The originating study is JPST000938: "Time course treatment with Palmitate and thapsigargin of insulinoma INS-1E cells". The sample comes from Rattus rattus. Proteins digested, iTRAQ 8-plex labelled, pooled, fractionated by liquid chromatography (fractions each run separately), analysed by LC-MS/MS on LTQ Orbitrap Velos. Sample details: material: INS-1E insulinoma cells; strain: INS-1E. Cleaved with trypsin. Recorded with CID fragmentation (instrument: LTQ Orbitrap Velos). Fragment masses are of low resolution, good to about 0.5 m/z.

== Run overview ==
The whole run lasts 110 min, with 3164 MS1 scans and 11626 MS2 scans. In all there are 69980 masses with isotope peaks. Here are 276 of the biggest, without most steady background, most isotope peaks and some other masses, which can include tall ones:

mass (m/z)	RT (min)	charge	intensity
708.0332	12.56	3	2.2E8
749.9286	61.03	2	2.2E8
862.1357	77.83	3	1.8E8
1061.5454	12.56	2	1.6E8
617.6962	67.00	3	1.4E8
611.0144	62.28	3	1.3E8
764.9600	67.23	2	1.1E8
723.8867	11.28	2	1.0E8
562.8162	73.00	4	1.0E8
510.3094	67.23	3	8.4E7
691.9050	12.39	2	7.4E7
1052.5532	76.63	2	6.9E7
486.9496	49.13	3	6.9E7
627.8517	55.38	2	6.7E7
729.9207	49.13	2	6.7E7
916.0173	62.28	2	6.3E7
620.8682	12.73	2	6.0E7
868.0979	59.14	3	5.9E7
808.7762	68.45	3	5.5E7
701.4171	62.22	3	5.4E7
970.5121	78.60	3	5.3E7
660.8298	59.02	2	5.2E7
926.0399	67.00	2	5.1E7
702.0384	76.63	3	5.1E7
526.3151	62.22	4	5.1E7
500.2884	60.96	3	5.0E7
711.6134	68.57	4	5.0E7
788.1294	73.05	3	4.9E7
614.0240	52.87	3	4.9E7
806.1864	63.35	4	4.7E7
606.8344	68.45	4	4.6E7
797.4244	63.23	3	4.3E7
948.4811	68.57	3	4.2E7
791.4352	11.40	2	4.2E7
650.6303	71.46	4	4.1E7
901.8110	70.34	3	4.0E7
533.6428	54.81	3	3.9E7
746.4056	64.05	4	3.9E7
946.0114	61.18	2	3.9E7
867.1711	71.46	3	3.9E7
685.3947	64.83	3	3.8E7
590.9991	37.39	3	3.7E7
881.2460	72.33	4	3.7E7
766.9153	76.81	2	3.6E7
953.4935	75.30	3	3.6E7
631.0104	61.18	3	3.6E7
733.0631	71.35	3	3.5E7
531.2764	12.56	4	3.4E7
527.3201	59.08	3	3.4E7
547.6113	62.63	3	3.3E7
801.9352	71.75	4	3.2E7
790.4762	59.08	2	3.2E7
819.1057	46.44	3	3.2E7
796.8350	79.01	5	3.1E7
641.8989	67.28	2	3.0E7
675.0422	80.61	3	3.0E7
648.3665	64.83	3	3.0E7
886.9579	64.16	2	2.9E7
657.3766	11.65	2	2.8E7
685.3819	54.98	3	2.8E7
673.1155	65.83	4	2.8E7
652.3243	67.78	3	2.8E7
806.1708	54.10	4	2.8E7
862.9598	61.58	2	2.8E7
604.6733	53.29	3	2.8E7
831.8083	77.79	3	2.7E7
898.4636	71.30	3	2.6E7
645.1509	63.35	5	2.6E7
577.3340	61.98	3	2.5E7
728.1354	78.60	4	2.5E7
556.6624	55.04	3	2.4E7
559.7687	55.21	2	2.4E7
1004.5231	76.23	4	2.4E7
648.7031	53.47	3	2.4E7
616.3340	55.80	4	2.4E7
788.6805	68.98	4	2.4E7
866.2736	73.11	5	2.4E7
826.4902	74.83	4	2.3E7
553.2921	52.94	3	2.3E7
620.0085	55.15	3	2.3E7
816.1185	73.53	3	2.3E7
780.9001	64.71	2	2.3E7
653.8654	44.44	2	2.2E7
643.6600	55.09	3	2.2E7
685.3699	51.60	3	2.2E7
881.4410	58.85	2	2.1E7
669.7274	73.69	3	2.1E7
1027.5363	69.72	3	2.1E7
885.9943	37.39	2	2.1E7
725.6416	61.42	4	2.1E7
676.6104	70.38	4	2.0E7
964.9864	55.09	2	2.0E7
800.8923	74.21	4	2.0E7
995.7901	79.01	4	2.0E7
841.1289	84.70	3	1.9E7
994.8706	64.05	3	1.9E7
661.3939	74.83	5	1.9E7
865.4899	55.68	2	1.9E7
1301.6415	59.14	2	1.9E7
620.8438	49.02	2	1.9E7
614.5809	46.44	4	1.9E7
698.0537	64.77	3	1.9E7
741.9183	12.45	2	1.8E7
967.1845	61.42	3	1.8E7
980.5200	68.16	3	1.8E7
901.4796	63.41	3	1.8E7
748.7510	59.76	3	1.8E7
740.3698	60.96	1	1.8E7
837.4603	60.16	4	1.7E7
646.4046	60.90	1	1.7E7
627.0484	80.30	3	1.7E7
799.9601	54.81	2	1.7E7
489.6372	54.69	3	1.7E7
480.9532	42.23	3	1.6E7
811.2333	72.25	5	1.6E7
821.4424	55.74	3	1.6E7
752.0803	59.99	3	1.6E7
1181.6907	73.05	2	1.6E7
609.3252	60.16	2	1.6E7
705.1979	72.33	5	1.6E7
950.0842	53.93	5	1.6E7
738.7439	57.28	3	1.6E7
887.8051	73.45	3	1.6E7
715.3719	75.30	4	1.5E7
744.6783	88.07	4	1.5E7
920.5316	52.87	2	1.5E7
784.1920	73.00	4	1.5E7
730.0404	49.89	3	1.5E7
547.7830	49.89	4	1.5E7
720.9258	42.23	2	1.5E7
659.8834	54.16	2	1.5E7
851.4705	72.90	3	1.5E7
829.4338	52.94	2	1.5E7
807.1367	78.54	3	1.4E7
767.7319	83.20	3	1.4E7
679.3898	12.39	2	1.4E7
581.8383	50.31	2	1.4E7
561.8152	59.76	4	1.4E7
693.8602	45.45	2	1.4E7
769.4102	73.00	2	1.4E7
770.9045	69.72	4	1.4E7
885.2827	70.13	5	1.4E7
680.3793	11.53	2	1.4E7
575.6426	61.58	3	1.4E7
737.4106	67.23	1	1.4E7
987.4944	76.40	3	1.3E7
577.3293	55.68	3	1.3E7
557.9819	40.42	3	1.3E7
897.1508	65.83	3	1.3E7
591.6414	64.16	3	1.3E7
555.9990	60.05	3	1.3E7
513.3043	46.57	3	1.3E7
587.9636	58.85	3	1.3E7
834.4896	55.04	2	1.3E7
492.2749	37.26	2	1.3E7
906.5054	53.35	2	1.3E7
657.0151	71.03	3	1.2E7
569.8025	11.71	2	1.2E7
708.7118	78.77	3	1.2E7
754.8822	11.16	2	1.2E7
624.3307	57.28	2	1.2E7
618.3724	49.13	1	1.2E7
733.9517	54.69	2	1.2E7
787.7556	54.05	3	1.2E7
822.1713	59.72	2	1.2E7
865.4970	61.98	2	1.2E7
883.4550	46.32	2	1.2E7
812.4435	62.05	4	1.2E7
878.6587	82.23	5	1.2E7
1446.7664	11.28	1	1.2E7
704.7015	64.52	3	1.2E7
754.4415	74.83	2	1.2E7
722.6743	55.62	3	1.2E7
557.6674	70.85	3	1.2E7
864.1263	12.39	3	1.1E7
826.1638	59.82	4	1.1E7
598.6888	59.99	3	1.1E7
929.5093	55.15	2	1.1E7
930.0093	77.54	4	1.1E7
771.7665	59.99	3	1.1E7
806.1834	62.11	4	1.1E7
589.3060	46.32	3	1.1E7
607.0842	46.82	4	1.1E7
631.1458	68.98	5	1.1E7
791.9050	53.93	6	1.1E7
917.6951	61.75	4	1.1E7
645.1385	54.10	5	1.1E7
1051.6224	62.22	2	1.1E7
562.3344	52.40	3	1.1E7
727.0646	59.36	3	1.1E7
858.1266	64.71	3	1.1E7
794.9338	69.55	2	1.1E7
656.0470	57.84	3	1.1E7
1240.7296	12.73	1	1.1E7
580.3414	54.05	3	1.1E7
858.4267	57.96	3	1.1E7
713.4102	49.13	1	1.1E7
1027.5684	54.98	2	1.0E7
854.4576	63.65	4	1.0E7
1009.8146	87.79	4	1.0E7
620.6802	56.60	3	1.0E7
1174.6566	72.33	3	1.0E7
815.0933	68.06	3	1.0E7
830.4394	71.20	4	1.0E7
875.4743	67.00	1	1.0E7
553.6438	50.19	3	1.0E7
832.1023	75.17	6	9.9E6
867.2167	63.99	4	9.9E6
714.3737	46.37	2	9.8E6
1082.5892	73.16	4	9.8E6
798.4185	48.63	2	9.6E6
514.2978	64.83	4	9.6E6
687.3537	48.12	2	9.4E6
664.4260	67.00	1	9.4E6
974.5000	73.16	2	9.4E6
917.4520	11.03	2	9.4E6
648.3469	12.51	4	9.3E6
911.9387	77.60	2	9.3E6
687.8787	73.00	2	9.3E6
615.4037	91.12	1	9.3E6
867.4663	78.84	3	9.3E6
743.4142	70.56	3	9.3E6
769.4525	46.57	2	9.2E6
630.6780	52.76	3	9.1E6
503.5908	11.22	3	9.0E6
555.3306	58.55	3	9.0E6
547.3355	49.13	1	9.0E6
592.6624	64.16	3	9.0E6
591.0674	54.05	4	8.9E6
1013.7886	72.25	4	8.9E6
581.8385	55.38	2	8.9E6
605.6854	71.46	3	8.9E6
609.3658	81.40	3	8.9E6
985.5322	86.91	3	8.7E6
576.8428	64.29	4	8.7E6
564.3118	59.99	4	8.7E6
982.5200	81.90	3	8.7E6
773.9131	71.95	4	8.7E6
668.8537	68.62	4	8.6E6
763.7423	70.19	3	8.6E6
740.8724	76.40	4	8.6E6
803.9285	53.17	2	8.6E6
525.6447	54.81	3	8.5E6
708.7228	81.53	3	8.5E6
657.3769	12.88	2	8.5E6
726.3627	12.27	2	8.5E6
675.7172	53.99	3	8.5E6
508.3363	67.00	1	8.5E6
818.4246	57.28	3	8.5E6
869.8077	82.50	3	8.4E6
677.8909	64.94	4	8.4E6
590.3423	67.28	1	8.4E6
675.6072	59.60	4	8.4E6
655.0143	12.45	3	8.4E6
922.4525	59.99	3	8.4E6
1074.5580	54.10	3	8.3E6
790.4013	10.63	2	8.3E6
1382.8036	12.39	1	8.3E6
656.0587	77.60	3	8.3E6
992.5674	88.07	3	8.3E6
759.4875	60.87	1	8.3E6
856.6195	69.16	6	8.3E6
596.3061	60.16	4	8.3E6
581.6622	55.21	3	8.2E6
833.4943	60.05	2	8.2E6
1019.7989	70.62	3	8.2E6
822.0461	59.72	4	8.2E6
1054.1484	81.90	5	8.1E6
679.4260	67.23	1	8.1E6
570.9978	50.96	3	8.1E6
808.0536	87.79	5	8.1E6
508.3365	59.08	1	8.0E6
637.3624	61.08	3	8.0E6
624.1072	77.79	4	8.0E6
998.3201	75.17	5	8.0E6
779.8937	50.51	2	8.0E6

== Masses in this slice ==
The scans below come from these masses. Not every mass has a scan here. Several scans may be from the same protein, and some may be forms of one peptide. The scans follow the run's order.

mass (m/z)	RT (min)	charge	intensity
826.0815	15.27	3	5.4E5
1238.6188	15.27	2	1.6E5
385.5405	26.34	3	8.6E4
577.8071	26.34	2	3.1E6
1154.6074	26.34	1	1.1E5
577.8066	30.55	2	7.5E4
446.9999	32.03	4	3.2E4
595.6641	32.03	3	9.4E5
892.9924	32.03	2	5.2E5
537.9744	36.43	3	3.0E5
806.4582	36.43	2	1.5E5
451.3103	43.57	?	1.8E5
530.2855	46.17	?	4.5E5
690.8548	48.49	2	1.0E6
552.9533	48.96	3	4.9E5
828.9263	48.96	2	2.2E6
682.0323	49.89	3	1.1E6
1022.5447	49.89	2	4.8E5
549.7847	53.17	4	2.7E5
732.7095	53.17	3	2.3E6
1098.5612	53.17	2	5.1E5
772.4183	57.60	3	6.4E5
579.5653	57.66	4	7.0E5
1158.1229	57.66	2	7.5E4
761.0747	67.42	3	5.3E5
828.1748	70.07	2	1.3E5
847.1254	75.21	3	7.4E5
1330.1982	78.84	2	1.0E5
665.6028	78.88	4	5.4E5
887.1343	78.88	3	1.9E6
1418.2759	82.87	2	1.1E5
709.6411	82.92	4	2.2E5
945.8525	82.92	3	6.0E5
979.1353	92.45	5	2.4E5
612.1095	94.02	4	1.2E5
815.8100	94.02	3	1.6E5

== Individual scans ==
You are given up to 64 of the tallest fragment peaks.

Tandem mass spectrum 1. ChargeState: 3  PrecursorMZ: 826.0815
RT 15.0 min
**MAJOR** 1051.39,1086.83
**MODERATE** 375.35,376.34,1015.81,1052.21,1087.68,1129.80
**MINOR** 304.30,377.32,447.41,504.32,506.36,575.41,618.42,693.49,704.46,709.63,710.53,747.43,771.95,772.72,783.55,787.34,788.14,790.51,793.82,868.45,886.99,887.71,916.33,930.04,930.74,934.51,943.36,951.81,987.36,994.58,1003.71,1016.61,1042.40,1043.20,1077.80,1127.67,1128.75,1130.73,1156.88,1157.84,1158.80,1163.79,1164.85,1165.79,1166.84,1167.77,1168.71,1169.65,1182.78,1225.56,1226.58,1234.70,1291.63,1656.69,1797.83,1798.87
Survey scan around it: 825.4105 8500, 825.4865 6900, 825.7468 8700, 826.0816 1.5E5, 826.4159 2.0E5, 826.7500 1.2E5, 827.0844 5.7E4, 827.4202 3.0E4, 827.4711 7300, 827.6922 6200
Rank 1: [+304.2054]-AAGAETESAAAGPQGREQDVTR - confident, 99%
Interpreted peaks:
y21++ or b19++ 1051.39
y20++ 1015.81
y3 375.35
y15++ 771.95
y10-NH3 1168.71
y10-H2O 1167.77
b5 704.46
y18++ 951.81
b7 934.51
y17++ 886.99
b2 447.41
y5 618.42
y6 747.43
b3 504.32
b4 575.41
y10-NH3 isotope 1169.65
b10 1163.79
b12 1291.63
b11 1234.70
b17++ 930.04

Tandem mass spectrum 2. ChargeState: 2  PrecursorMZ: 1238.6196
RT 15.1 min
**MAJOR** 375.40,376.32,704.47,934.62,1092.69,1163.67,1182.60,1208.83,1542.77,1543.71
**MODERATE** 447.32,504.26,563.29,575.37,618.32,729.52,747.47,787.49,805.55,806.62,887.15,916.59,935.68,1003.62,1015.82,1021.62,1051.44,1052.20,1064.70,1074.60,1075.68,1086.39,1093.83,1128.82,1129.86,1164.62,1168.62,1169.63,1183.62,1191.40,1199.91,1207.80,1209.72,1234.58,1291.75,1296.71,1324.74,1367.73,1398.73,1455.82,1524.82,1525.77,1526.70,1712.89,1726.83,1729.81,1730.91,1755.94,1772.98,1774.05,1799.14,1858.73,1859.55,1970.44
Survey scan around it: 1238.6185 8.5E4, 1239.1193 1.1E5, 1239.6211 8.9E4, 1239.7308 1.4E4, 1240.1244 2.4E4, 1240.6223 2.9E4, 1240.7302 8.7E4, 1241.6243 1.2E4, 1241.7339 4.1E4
The same neutral mass as scan 1, at another charge and at about the same time. The peaks in common include that scan's b10, b11, b12, y3, y5, y6, y17++ and y20++.
Rank 1: [+304.2054]-AAGAETESAAAGPQGREQDVTR - confident, 99%
Interpreted peaks:
y3 375.40
y15 1542.77
b10 1163.67
b5 704.47
b7 934.62
b9 1092.69
y15 isotope 1543.71
b9 isotope 1093.83
b9-H2O 1074.60
b8 1021.62
b7-H2O 916.59
y17++ 887.15
b4 575.37
y10-NH3 1168.62
b2 447.32
b8-H2O 1003.62
b7 isotope 935.68
y5 618.32
b3 504.26
b10 isotope 1164.62
b16 1729.81
y17 1772.98
y17 isotope 1774.05
y15-H2O 1524.82
y6 747.47
y10-NH3 isotope 1169.63
b6-H2O 787.49
y13-NH3 1367.73
b16-NH3 1712.89
b6 805.55
y17-NH3 1755.94
y20++ 1015.82
b9-H2O isotope 1075.68
y14 1455.82
y12-NH3 1296.71
a9 1064.70
b16 isotope 1730.91
b11 1234.58
b12 1291.75

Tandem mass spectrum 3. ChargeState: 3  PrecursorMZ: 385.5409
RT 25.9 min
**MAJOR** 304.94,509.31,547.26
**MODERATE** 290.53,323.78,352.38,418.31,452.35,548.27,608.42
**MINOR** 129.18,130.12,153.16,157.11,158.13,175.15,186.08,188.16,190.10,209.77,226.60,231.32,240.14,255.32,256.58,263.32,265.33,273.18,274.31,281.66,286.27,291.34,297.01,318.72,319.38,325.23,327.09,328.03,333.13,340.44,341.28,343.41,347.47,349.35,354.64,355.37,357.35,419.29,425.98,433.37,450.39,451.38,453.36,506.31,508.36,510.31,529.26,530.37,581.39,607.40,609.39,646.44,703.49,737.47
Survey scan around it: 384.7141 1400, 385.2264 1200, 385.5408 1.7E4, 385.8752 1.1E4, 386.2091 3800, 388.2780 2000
Rank 1: [+304.2054]-FGVEQDR - confident, 99%
Interpreted peaks:
y4 547.26
b2 509.31
b3++ 304.94
b1 452.35
y3 418.31
y6++ 352.38
b3 608.42
y4 isotope 548.27
y5++ 323.78
y4++ 274.31
y4-H2O++ 265.33
y6 703.49
b2 isotope 510.31
y6-H2O++ 343.41
b1 isotope 453.36
b3 isotope 609.39
y3 isotope 419.29
y1 175.15
y5 646.44
b4 737.47

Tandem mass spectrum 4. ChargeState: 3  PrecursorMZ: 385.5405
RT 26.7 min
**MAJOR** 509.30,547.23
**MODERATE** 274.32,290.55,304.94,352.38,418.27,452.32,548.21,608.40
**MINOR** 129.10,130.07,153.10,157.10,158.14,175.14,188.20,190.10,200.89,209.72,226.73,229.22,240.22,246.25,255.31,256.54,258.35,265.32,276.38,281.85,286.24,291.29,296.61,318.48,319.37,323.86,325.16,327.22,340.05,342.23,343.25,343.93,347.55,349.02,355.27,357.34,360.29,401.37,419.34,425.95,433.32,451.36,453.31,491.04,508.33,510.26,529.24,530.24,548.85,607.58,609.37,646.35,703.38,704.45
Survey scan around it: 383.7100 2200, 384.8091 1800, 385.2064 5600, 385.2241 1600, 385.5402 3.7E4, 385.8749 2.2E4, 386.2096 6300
The same precursor as scan 3. Shared peaks include that scan's y1, y3, y4, y4++, y5, y5++, y6 and y6++.
Rank 1: [+304.2054]-FGVEQDR - confident, 99%
Interpreted peaks:
y4 547.23
b2 509.30
b3++ 304.94
b1 452.32
y3 418.27
y6++ 352.38
b3 608.40
y4 isotope 548.21
y4++ 274.32
y5++ 323.86
b2 isotope 510.26
y4-H2O++ 265.32
y6 703.38
y4-H2O 529.24
b1 isotope 453.31
b3 isotope 609.37
y3 isotope 419.34
y1 175.14
y1-H2O 157.10
b5++ 433.32
y5 646.35
y6 isotope 704.45

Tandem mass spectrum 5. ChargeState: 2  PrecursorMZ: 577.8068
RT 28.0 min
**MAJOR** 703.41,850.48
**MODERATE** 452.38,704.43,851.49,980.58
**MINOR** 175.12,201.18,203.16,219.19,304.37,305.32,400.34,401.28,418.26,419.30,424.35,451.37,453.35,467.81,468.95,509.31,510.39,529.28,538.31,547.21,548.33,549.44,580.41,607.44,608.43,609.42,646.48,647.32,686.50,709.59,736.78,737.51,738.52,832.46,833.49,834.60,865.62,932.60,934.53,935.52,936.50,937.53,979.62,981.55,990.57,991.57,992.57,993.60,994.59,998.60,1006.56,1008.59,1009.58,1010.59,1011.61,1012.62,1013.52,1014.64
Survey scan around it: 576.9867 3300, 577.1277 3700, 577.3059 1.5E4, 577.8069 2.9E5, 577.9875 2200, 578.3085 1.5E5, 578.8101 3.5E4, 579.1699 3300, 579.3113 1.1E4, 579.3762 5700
The same neutral mass as scan 4, in a different charge state. The peaks in common include that scan's b1, b2, b3, y1, y3, y4, y5 and y6.
Rank 1: [+304.2054]-FGVEQDR - confident, 99%
Interpreted peaks:
y6 703.41
b1 452.38
b6 980.58
y6 isotope 704.43
b4 737.51
y3 418.26
y1 175.12
b3 608.43
a1 424.35
b6 isotope 981.55
b2 509.31
y4 547.21
y5 646.48
b4 isotope 738.52
a3 580.41
b5 865.62
y4 isotope 548.33
b1 isotope 453.35
y4-H2O 529.28
b3 isotope 609.42
y5 isotope 647.32
y3-H2O 400.34
y3 isotope 419.30
b2 isotope 510.39

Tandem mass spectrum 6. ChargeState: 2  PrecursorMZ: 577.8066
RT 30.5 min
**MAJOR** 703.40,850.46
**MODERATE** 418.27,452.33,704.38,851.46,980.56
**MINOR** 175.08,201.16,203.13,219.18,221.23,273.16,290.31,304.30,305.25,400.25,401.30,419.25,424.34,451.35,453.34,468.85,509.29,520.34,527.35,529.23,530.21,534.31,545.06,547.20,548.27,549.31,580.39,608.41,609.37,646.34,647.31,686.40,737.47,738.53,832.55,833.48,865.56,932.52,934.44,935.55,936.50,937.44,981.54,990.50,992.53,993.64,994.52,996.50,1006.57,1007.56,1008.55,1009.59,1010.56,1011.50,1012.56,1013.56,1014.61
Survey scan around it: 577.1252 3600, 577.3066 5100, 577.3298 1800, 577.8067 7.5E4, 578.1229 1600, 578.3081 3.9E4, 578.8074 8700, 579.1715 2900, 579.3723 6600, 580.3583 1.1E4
Same precursor as scan 5, but 3 min later. Recurring here: that scan's b4, b5, b6, y1, y3, y4, y5 and y6.
Rank 1: [+304.2054]-FGVEQDR - confident, 99%
Interpreted peaks:
y6 703.40
b1 452.33
b6 980.56
y6 isotope 704.38
y3 418.27
b4 737.47
a1 424.34
b3 608.41
y4 547.20
y1 175.08
b2 509.29
b6 isotope 981.54
y5 646.34
a3 580.39
y4 isotope 548.27
b4 isotope 738.53
b1 isotope 453.34
b5 865.56
y6-NH3 686.40
b3 isotope 609.37
y4-H2O 529.23
y2-NH3 273.16
y3-H2O 400.25
y3 isotope 419.25
y5 isotope 647.31
y2 290.31

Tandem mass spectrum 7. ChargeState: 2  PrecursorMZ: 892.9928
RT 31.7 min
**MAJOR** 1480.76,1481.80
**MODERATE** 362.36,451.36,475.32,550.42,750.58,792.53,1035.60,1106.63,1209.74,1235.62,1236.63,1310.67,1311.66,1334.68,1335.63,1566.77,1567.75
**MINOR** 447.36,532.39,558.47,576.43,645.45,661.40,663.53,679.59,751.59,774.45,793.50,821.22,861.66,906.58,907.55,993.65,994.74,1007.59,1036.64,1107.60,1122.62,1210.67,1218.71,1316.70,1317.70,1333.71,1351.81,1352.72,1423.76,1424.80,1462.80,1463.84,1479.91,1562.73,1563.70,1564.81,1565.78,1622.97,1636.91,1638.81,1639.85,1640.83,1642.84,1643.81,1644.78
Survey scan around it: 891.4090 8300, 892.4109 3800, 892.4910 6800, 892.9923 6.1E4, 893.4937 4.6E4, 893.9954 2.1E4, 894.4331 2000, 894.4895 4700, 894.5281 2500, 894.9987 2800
Rank 1: [+304.2054]-GITSENEAEVK[+304.2054] - confident, 99%
Interpreted peaks:
b9 1235.62
y9 1310.67
y1 451.36
b10 1334.68
b7 1035.60
y2 550.42
b1 362.36
b2 475.32
b5 792.53
b10 isotope 1335.63
b9 isotope 1236.63
y8 1209.74
b8 1106.63
y9 isotope 1311.66
y4 750.58
y6 993.65
a2 447.36
b6 906.58
b3 576.43
b7 isotope 1036.64
b3-H2O 558.47
b10-H2O 1316.70
y10 isotope 1424.80
y10 1423.76
y3 679.59
y8 isotope 1210.67
y2-H2O 532.39
b5 isotope 793.50
y5-H2O 861.66
b5-H2O 774.45
b4 663.53
y7 1122.62
y6 isotope 994.74
b8 isotope 1107.60
a7 1007.59
y4 isotope 751.59
b4-H2O 645.45
b6 isotope 907.55
b9-NH3 1218.71
y3-H2O 661.40

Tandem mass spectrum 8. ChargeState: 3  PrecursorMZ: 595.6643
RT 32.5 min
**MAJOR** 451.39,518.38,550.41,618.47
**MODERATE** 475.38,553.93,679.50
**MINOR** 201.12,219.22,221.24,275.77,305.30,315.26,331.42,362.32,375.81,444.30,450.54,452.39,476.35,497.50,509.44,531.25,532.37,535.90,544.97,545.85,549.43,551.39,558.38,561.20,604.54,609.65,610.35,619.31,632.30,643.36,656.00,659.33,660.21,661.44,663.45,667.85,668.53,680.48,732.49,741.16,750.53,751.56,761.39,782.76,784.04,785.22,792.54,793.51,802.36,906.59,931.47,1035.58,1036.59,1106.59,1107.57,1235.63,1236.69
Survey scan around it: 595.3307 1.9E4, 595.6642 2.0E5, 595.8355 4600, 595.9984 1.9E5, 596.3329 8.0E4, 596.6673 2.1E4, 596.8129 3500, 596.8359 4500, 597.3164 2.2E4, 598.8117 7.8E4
Same neutral mass as scan 7, in a different charge state. Recurring here: that scan's b6, b7, b8, b9, y1, y2, y3 and y4.
Rank 1: [+304.2054]-GITSENEAEVK[+304.2054] - confident, 99%
Interpreted peaks:
y1 451.39
b9++ 618.47
y2 550.41
b7++ 518.38
b8++ 553.93
y3 679.50
b2 475.38
b10++ 667.85
y4 750.53
b5 792.54
y1 isotope 452.39
b7 1035.58
b9-H2O++ 609.65
y2 isotope 551.39
b9 1235.63
b8-H2O++ 544.97
y3 isotope 680.48
b8 1106.59
y3-H2O 661.44
b7 isotope 1036.59
b6 906.59
b3-H2O 558.38
b9 isotope 1236.69
y4 isotope 751.56
b7-H2O++ 509.44
b5 isotope 793.51
b2 isotope 476.35
b1 362.32
b4 663.45
y4-H2O 732.49
y2++ 275.77
y4++ 375.81
b8 isotope 1107.57

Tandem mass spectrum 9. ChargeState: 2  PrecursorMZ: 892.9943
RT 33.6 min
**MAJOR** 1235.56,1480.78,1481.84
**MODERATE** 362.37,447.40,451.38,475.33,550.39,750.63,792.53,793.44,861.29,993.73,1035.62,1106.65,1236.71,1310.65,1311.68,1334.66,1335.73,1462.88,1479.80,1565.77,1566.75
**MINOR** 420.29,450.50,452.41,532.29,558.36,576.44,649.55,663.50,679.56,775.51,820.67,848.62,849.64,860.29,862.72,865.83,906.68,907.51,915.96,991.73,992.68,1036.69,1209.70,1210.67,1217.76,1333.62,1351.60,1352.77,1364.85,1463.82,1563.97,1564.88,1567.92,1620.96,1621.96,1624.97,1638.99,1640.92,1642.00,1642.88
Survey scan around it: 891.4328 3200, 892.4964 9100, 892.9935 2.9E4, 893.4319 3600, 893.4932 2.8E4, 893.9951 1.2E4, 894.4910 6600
Same neutral mass as scan 8, at another charge. Shared peaks include scan 8's b6, b7, b8, b9, y1, y2, y3 and y4.
Rank 1: [+304.2054]-GITSENEAEVK[+304.2054] - confident, 99%
Interpreted peaks:
b9 1235.56
b10 1334.66
b7 1035.62
y1 451.38
y9 1310.65
b2 475.33
b1 362.37
b5 792.53
b8 1106.65
y2 550.39
y4 750.63
b9 isotope 1236.71
y9 isotope 1311.68
b10 isotope 1335.73
a2 447.40
y6 993.73
y8 1209.70
b3 576.44
b3-H2O 558.36
b6 906.68
y8 isotope 1210.67
y1 isotope 452.41
b4 663.50
b7 isotope 1036.69
y3 679.56
b9-H2O 1217.76
y2-H2O 532.29
b6 isotope 907.51
b5-NH3 775.51

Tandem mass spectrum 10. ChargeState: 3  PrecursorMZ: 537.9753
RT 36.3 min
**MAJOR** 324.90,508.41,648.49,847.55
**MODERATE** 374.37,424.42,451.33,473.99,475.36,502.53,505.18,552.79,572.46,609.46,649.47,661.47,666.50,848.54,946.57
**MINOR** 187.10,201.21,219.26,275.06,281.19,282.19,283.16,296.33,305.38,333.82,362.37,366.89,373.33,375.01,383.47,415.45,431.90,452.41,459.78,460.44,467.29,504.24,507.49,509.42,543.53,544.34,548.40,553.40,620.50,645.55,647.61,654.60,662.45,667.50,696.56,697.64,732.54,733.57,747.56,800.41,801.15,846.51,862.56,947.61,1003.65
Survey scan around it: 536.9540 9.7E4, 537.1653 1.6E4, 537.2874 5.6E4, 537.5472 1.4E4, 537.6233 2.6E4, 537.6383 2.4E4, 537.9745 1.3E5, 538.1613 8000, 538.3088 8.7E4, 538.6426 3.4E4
Rank 1: [+304.2054]-GLGEADVGTGK[+304.2054] - confident, 99%
Interpreted peaks:
y4-H2O 648.49
b6 847.55
y2 508.41
y4 666.50
b7++ 473.99
y1 451.33
y5-H2O++ 374.37
b7 946.57
b4 661.47
b6 isotope 848.54
b8++ 502.53
b6++ 424.42
b10-H2O++ 572.46
b2 475.36
b9++ 552.79
y3 609.46
b5 732.54
y5-H2O 747.56
y3++ 305.38
b7 isotope 947.61
y4 isotope 667.50
y2 isotope 509.42
b8 1003.65
b4 isotope 662.45
b1 362.37
y6-H2O 862.56
b5 isotope 733.57
y1 isotope 452.41
b5++ 366.89
y4++ 333.82
y5++ 383.47

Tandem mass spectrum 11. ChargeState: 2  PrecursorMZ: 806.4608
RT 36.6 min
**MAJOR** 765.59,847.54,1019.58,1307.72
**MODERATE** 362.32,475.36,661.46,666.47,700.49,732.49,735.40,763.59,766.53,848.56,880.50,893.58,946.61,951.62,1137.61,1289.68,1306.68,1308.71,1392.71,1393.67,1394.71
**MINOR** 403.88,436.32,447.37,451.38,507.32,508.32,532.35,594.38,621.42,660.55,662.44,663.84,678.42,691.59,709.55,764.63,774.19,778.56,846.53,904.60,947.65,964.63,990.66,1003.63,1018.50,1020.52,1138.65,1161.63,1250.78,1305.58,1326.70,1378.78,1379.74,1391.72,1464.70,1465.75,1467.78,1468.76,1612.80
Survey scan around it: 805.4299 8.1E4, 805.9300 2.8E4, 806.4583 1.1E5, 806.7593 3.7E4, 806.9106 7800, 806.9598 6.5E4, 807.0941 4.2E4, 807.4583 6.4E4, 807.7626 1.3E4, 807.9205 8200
Same neutral mass as scan 10, at another charge and at about the same time. Recurring here: scan 10's b2, b4, b5, b6, b7, b8, y1 and y4.
Rank 1: [+304.2054]-GLGEADVGTGK[+304.2054] - confident, 99%
Interpreted peaks:
b6 847.54
y5 765.59
b7 946.61
b6 isotope 848.56
b4 661.46
y4 666.47
b1 362.32
y9 1137.61
y7 951.62
y5 isotope 766.53
b2 475.36
y6 880.50
b5 732.49
a2 447.37
y1 451.38
b7 isotope 947.65
b8 1003.63
y10 1250.78
y9 isotope 1138.65
b3 532.35
b4 isotope 662.44
b10 1161.63

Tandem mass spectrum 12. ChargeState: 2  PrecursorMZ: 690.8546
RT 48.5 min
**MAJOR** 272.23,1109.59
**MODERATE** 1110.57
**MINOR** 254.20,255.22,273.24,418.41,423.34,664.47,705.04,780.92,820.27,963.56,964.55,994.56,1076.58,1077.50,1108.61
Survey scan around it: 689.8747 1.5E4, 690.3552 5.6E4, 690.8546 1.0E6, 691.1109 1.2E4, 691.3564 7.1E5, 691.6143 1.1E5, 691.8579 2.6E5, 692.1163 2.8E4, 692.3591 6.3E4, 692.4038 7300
Rank 1: [+304.2054]-ITQW[+31.9898]EDPR - doubtful, 35%
Interpreted peaks:
b6 1109.59
y2 272.23
b6 isotope 1110.57
y7 963.56
b1 418.41
y2-H2O 254.20
b5 994.56
y7 isotope 964.55

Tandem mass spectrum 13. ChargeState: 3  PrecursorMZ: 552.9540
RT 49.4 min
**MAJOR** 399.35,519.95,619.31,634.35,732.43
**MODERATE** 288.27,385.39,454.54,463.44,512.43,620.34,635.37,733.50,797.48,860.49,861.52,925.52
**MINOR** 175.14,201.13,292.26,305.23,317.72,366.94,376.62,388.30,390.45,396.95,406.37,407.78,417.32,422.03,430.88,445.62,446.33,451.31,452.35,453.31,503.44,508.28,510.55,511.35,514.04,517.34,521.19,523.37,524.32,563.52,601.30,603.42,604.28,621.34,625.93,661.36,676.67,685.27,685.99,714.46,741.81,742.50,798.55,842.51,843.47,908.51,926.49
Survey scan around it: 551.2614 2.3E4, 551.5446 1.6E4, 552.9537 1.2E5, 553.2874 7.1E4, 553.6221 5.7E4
Rank 1: [+304.2054]-TNNYQLSDELR - confident, 99%
Interpreted peaks:
y5 619.31
y6 732.43
b6++ 519.95
b4++ or y3-H2O 399.35
b3 634.35
y7 860.49
y6 isotope 733.50
y5 isotope 620.34
b5 925.52
b5++ 463.44
y7 isotope 861.52
b3 isotope 635.37
y2 288.27
b4 797.48
y8++ 512.43
b7++ 563.52
y6++ 366.94
b3++ 317.72
b5 isotope 926.49
y3 417.32
y7-H2O 842.51
b10++ 741.81
b1 406.37
y6-H2O 714.46
y8-H2O++ or b2-NH3 503.44
y7++ 430.88
y1 175.14
y5-H2O 601.30
b5-NH3 908.51
b4 isotope 798.55

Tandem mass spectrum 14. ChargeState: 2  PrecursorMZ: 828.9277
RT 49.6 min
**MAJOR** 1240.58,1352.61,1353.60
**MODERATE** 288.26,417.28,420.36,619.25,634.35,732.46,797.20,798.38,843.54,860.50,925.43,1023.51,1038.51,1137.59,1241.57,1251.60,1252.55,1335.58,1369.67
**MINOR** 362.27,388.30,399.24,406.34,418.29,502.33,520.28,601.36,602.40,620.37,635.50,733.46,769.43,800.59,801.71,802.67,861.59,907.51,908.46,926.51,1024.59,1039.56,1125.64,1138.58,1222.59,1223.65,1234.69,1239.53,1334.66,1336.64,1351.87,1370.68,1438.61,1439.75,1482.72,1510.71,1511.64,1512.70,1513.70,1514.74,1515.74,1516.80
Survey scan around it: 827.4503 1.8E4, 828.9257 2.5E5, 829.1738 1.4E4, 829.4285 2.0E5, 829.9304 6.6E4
The same neutral mass as scan 13, in a different charge state and at about the same time. Shared peaks include scan 13's b1, b3, b5, y2, y3, y5, y6 and y7.
Rank 1: [+304.2054]-TNNYQLSDELR - confident, 99%
Interpreted peaks:
b9-NH3 1352.61
b9-NH3 isotope 1353.60
b8 1240.58
y3 417.28
y10 1251.60
y2 288.26
y6 732.46
b5 925.43
b9 1369.67
y5 619.25
y8 1023.51
y10 isotope 1252.55
y9 1137.59
b3 634.35
b6 1038.51
b8 isotope 1241.57
y7 860.50
b8-NH3 1223.65
b9 isotope 1370.68
y9 isotope 1138.58
y8 isotope 1024.59
b1 406.34
b6 isotope 1039.56
b8-H2O 1222.59
b10 1482.72
b5 isotope 926.51
b2 520.28
y3 isotope 418.29
b2-H2O 502.33
a4 769.43
y5 isotope 620.37
b3 isotope 635.50
b7 1125.64
b5-NH3 908.46
b5-H2O 907.51
y3-H2O 399.24
y5-H2O 601.36
y6 isotope 733.46
y7 isotope 861.59

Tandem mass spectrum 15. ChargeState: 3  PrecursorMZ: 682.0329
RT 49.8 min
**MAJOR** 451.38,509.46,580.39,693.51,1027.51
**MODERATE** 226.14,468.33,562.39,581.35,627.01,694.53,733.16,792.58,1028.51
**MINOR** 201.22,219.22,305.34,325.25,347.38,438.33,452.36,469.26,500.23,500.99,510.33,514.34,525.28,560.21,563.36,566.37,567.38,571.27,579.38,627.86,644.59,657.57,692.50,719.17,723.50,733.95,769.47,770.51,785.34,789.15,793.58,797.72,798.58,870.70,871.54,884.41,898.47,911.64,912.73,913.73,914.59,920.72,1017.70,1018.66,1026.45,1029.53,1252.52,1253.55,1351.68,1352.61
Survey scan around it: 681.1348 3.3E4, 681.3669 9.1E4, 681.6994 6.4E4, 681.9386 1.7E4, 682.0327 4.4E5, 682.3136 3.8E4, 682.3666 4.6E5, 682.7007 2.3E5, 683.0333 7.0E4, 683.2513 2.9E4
Rank 1: [+304.2054]-YGPM[+15.9949]EEPQVIEK[+304.2054] - confident, 99%
Interpreted peaks:
b6 1027.51
y2 580.39
y6++ 509.46
y3 693.51
y1 451.38
b6 isotope 1028.51
b10++ 733.16
b8++ 627.01
b1 468.33
y4 792.58
y3 isotope 694.53
y1++ 226.14
y2-H2O 562.39
y2 isotope 581.35
y6 1017.70
b11++ 797.72
y11++ 789.15
y1 isotope 452.36
b4 769.47
b6++ 514.34
b5 898.47
b8 1252.52
b2 525.28
y4 isotope 793.58
y6 isotope 1018.66
b9 1351.68
b8 isotope 1253.55
b1 isotope 469.26
y5 920.72
b4 isotope 770.51
y3++ 347.38
b9 isotope 1352.61

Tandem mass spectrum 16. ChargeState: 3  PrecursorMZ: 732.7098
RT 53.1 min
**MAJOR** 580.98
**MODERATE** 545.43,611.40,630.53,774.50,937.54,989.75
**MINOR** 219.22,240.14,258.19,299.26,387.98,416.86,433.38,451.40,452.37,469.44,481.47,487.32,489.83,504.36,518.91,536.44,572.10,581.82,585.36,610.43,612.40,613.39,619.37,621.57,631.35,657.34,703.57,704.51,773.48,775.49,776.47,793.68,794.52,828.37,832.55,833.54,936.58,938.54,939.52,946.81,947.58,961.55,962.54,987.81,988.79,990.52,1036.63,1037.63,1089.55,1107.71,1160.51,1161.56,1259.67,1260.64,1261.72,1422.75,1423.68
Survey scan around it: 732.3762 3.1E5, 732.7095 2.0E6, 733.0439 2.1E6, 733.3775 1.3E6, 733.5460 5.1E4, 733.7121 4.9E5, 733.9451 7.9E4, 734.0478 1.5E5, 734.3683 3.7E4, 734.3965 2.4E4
Rank 1: [+304.2054]-QADNVEQAVYYC[+57.0215]K[+304.2054] - confident, 99%
Interpreted peaks:
b8++ 580.98
b9++ 630.53
y3 774.50
y4 937.54
y2 611.40
b7++ 545.43
y4 isotope 938.54
y3 isotope 775.49
y1 451.40
b5 832.55
b9 1259.67
y2 isotope 612.40
b6++ 481.47
b11++ 793.68
y5 1036.63
y4++ 469.44
b8-H2O++ 572.10
b6 961.55
b9 isotope 1260.64
b5++ 416.86
b7 1089.55
y5 isotope 1037.63
b5 isotope 833.54
b10 1422.75
y1 isotope 452.37
b6 isotope 962.54
b10 isotope 1423.68

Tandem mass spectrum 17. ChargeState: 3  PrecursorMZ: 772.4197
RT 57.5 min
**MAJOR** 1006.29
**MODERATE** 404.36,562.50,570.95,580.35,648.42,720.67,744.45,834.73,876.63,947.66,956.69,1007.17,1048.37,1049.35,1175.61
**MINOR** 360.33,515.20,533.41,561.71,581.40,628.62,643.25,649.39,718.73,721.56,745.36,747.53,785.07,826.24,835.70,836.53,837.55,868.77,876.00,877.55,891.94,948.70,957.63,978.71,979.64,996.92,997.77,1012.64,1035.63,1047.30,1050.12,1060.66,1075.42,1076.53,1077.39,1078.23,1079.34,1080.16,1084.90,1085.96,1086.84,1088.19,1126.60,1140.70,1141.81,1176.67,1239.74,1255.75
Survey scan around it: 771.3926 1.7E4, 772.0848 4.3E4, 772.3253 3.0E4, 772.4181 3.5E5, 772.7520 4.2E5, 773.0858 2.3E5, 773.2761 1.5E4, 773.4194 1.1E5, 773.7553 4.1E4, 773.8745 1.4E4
Rank 1: [+304.2054]-VEDVEALDQK[+304.2054]GYNAR - confident, 99%
Interpreted peaks:
b3 648.42
y7++ 570.95
y12++ 834.73
b8 1175.61
y14++ 956.69
y5 580.35
b6 or y14-H2O++ 947.66
b1 404.36
b5 876.63
y10++ 720.67
b8 isotope 1176.67
b2 533.41
y5 isotope 581.40
b10++ 868.77
b4 747.53
b3 isotope 649.39
y13++ 891.94
y7 1140.70
b7 1060.66
b5 isotope 877.55
y8++ 628.62
y8 1255.75
b13++ 1035.63
y7 isotope 1141.81
y3 360.33
y6 1012.64
b12++ 978.71
y11++ 785.07

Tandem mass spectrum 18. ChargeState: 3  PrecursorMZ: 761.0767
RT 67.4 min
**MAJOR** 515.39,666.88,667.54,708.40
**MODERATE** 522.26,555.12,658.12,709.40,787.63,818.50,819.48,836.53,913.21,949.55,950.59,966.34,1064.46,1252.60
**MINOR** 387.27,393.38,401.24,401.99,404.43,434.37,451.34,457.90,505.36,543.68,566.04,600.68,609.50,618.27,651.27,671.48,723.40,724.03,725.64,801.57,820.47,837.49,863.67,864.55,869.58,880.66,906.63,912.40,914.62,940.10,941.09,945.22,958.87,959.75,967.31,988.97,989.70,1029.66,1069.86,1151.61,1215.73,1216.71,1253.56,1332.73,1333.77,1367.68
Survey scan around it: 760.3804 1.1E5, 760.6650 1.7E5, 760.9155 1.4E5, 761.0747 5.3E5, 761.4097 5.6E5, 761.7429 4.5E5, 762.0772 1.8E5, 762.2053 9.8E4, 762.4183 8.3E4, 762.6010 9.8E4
Rank 1: [+304.2054]-VRQLLDTSDIQGEEFAR - confident, 99%
Interpreted peaks:
b9++ 666.88
b6++ 515.39
y6 708.40
y7 836.53
y8 949.55
b11++ 787.63
y11 1252.60
y7-NH3 819.48
y6 isotope 709.40
b9-H2O++ 658.12
y7-H2O 818.50
y9 1064.46
y4 522.26
y8 isotope 950.59
b10++ 723.40
y11 isotope 1253.56
b13++ 880.66
b7++ 566.04
b14++ 945.22
y7 isotope 837.49
b6 1029.66
b8++ 609.50
b5 914.62
b4++ 401.24
b9 1332.73
y5 651.27
y10 1151.61
b5++ 457.90
y3 393.38
b4 801.57
y7-NH3 isotope 820.47
b3-NH3 671.48
b9 isotope 1333.77
b1 404.43
y12 1367.68
y4-NH3 505.36

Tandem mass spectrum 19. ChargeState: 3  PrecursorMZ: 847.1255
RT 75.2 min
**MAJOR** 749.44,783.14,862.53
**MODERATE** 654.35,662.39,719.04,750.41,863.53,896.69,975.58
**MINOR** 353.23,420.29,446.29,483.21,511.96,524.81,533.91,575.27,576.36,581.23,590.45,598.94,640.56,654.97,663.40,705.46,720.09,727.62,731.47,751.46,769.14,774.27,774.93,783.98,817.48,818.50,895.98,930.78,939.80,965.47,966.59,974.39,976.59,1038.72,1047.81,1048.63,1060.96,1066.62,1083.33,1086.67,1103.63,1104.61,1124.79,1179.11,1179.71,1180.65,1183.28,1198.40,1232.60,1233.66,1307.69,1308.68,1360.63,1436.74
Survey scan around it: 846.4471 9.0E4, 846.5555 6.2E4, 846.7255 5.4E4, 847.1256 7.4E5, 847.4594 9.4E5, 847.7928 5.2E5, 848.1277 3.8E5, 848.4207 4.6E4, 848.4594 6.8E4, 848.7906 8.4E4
Rank 1: [+304.2054]-DREIFTLQEQLLSSEATVR - confident, 99%
Interpreted peaks:
b10++ 783.14
y7 749.44
y8 862.53
b9++ 719.04
y9 975.58
y6 662.39
y8 isotope 863.53
b8++ 654.35
y7 isotope 750.41
y10 1103.63
y9 isotope 976.59
b5 965.47
b7 1179.71
b10-H2O++ or b10-NH3++ 774.27
y11 1232.60
b12++ 895.98
b13++ 939.80
y4 446.29
b7++ 590.45
b4 818.50
b16++ 1083.33
b6++ 533.91
b15++ 1047.81
b7 isotope 1180.65
b1 420.29
y6 isotope 663.40
y11 isotope 1233.66
b9 1436.74
y10 isotope 1104.61
y5 575.27
b6 1066.62
b18++ 1183.28
b8 1307.69
y12 1360.63
b5 isotope 966.59
b3 705.46
y7-H2O 731.47
b3++ 353.23
b8 isotope 1308.68

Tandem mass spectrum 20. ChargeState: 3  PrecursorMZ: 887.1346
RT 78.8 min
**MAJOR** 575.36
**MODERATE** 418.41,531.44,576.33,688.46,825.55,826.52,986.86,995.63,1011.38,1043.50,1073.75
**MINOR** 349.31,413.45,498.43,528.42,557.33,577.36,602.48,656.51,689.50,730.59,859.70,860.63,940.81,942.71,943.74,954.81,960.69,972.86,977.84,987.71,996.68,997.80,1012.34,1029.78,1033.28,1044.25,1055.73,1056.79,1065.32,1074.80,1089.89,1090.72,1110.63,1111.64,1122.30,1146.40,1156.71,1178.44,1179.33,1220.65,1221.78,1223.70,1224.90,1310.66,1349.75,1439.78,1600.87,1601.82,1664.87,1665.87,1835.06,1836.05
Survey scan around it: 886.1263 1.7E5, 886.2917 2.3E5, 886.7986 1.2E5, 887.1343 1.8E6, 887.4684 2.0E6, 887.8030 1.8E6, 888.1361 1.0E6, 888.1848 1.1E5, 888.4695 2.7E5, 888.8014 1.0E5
Rank 1: [+304.2054]-LIAQETIM[+15.9949]ESLDGLHLPESSR - confident, 99%
Interpreted peaks:
y5 575.36
y6 688.46
y7 825.55
b15++ 986.86
b16++ 1043.50
y9 995.63
y5 isotope 576.33
b7 1073.75
b1 418.41
b2 531.44
y7 isotope 826.52
y10 1110.63
b5 859.70
y6 isotope 689.50
y9 isotope 996.68
y9++ 498.43
b7-H2O 1055.73
b6 960.69
y10 isotope 1111.64
b3 602.48
y3 349.31
b12 1664.87
b5 isotope 860.63
y7++ 413.45
b4 730.59
b6-H2O 942.71
y19++ 1065.32
b12 isotope 1665.87
y11 1223.70
b14 1835.06
b8 1220.65
b7 isotope 1074.80
y12 1310.66
b14 isotope 1836.05
y5-H2O 557.33
y11 isotope 1224.90
y18++ 1029.78
b6-H2O isotope 943.74
y13 1439.78
b9 1349.75
b8 isotope 1221.78

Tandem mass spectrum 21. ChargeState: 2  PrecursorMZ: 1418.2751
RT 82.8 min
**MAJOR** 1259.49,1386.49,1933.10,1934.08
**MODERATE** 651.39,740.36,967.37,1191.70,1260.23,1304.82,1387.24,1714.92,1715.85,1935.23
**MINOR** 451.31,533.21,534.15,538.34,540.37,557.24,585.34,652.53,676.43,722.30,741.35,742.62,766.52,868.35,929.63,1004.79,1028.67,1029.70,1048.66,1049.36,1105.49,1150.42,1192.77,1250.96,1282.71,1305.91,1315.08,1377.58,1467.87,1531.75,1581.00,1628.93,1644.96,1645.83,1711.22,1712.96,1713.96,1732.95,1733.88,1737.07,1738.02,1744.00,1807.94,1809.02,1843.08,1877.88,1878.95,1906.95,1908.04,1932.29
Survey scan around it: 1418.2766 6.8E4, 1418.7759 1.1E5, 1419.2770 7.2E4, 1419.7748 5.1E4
Rank 1: [+42.0106]-M[+15.9949]EPPNLYPVK[+304.2054]LYVYDLSK[+304.2054] - confident, 99%
Interpreted peaks:
y16++ 1259.49
y11 1933.10
y11 isotope 1934.08
y7 1191.70
y3 651.39
b6 740.36
y8 1304.82
y11++ 967.37
y5 929.63
y9 1737.07
y6 1028.67
y7 isotope 1192.77
b13 isotope 1908.04
b10 1531.75
y1 451.31
b11 1644.96
y8 isotope 1305.91
y2 538.34
y4 766.52
b13 1906.95
b12 isotope 1809.02
b6 isotope 741.35
y9 isotope 1738.02
b11 isotope 1645.83
y3 isotope 652.53
b12 1807.94
y6 isotope 1029.70
y12++ 1048.66
b6-H2O 722.30

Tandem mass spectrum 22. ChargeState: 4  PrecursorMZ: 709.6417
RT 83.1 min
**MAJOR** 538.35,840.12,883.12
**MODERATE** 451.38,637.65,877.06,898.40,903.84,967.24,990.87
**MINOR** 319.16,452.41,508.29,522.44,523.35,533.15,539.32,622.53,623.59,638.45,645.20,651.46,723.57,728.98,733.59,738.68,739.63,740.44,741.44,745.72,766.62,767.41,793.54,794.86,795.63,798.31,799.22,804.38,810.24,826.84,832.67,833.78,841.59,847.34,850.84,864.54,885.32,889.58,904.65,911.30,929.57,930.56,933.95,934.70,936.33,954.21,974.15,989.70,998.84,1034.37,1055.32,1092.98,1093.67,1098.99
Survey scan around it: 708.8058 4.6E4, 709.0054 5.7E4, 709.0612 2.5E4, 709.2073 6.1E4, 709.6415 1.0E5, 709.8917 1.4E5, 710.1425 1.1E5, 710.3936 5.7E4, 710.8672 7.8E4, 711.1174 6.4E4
Same neutral mass as scan 21, in a different charge state and at about the same time. The peaks in common include scan 21's b6, y1, y2, y3, y5 and y11++.
Rank 1: [+42.0106]-M[+15.9949]EPPNLYPVK[+304.2054]LYVYDLSK[+304.2054] - confident, 99%
Interpreted peaks:
y16+++ 840.12
y17+++ 883.12
y2 538.35
y1 451.38
y11++ 967.24
y4 or b10++ 766.62
b13++ 954.21
y3 651.46
y5 929.57
b6 740.44
b2 319.16
y2 isotope 539.32
y1 isotope 452.41
y5 isotope 930.56
b6 isotope 741.44

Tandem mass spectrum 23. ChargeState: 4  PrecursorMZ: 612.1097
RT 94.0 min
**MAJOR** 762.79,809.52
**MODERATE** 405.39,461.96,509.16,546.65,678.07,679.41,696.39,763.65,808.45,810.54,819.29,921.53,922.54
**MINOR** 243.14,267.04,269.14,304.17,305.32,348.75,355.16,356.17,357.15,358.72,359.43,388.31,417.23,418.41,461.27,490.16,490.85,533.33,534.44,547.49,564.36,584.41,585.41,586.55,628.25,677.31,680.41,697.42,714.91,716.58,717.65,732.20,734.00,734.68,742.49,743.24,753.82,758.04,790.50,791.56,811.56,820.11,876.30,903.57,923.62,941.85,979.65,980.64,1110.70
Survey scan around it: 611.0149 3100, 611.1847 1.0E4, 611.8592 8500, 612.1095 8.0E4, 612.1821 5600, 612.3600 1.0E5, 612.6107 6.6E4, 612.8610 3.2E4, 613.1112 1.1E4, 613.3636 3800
Rank 1: [+304.2054]-LDYILGLK[+304.2054]IEDFLER - confident, 99%
Interpreted peaks:
y10++ 762.79
b4 809.52
y11++ 819.29
b3 696.39
y11+++ or b7++ 546.65
y6 808.45
y5 679.41
y7 921.53
b4 isotope 810.54
b6 979.65
b3 isotope 697.42
b2 533.33
y9++ 734.00
y5 isotope 680.41
y7++ 461.27
y4 564.36
b6 isotope 980.64
y3 417.23
y2 304.17
y6-H2O 790.50
b2 isotope 534.44

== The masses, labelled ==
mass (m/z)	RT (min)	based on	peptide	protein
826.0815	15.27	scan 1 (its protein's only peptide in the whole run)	[+304.2054]-AAGAETESAAAGPQGREQDVTR	Shpk (rests on one peptide)
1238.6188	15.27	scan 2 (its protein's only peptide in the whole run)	[+304.2054]-AAGAETESAAAGPQGREQDVTR	Shpk (rests on one peptide)
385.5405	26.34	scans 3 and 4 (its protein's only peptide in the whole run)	[+304.2054]-FGVEQDR	Cttn (rests on one peptide)
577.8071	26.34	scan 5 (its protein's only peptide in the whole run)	[+304.2054]-FGVEQDR	Cttn (rests on one peptide)
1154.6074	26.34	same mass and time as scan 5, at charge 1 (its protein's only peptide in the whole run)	[+304.2054]-FGVEQDR	Cttn (rests on one peptide)
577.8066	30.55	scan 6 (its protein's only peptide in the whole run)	[+304.2054]-FGVEQDR	Cttn (rests on one peptide)
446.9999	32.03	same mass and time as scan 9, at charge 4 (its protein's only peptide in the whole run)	[+304.2054]-GITSENEAEVK[+304.2054]	Wfs1 (rests on one peptide)
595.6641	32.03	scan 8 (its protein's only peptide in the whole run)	[+304.2054]-GITSENEAEVK[+304.2054]	Wfs1 (rests on one peptide)
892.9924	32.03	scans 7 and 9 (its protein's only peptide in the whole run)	[+304.2054]-GITSENEAEVK[+304.2054]	Wfs1 (rests on one peptide)
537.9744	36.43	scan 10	[+304.2054]-GLGEADVGTGK[+304.2054]	Casd1
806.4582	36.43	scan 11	[+304.2054]-GLGEADVGTGK[+304.2054]	Casd1
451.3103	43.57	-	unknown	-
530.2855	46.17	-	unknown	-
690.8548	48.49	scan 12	[+304.2054]-ITQW[+31.9898]EDPR (only a guess)	Nedd4l, if the peptide is right
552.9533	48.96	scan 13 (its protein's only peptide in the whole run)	[+304.2054]-TNNYQLSDELR	Gripap1 (rests on one peptide)
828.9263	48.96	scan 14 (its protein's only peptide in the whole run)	[+304.2054]-TNNYQLSDELR	Gripap1 (rests on one peptide)
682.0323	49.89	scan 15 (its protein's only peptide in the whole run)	[+304.2054]-YGPM[+15.9949]EEPQVIEK[+304.2054]	Gpx4 (rests on one peptide)
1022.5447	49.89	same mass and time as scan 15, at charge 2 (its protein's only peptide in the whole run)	[+304.2054]-YGPM[+15.9949]EEPQVIEK[+304.2054]	Gpx4 (rests on one peptide)
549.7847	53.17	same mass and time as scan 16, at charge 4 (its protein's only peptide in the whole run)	[+304.2054]-QADNVEQAVYYC[+57.0215]K[+304.2054]	Adnp (rests on one peptide)
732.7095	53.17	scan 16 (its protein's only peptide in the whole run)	[+304.2054]-QADNVEQAVYYC[+57.0215]K[+304.2054]	Adnp (rests on one peptide)
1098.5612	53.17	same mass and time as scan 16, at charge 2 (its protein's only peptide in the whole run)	[+304.2054]-QADNVEQAVYYC[+57.0215]K[+304.2054]	Adnp (rests on one peptide)
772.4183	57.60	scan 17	[+304.2054]-VEDVEALDQK[+304.2054]GYNAR	Pygb
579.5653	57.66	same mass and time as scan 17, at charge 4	[+304.2054]-VEDVEALDQK[+304.2054]GYNAR	Pygb
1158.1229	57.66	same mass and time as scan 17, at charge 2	[+304.2054]-VEDVEALDQK[+304.2054]GYNAR	Pygb
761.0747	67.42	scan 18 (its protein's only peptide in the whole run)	[+304.2054]-VRQLLDTSDIQGEEFAR	Ripk2 (rests on one peptide)
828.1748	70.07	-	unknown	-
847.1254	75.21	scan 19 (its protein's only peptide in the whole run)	[+304.2054]-DREIFTLQEQLLSSEATVR	Vmac (rests on one peptide)
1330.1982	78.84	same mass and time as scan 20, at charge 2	[+304.2054]-LIAQETIM[+15.9949]ESLDGLHLPESSR	Casd1
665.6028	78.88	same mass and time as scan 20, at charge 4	[+304.2054]-LIAQETIM[+15.9949]ESLDGLHLPESSR	Casd1
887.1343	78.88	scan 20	[+304.2054]-LIAQETIM[+15.9949]ESLDGLHLPESSR	Casd1
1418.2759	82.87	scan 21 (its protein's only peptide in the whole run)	[+42.0106]-M[+15.9949]EPPNLYPVK[+304.2054]LYVYDLSK[+304.2054]	Desi1 (rests on one peptide)
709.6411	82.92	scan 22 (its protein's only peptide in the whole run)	[+42.0106]-M[+15.9949]EPPNLYPVK[+304.2054]LYVYDLSK[+304.2054]	Desi1 (rests on one peptide)
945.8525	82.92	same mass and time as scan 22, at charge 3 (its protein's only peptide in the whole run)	[+42.0106]-M[+15.9949]EPPNLYPVK[+304.2054]LYVYDLSK[+304.2054]	Desi1 (rests on one peptide)
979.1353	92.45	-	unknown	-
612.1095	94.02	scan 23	[+304.2054]-LDYILGLK[+304.2054]IEDFLER	Rps9
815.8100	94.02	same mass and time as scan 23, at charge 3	[+304.2054]-LDYILGLK[+304.2054]IEDFLER	Rps9

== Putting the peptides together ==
- Scans 10, 11 and 20: 2 peptides of N-acetylneuraminate (7)9-O-acetyltransferase (Casd1, M0R6Q0, Rattus norvegicus). These scans cover residues 71-81 and 397-417 of its 935 residues.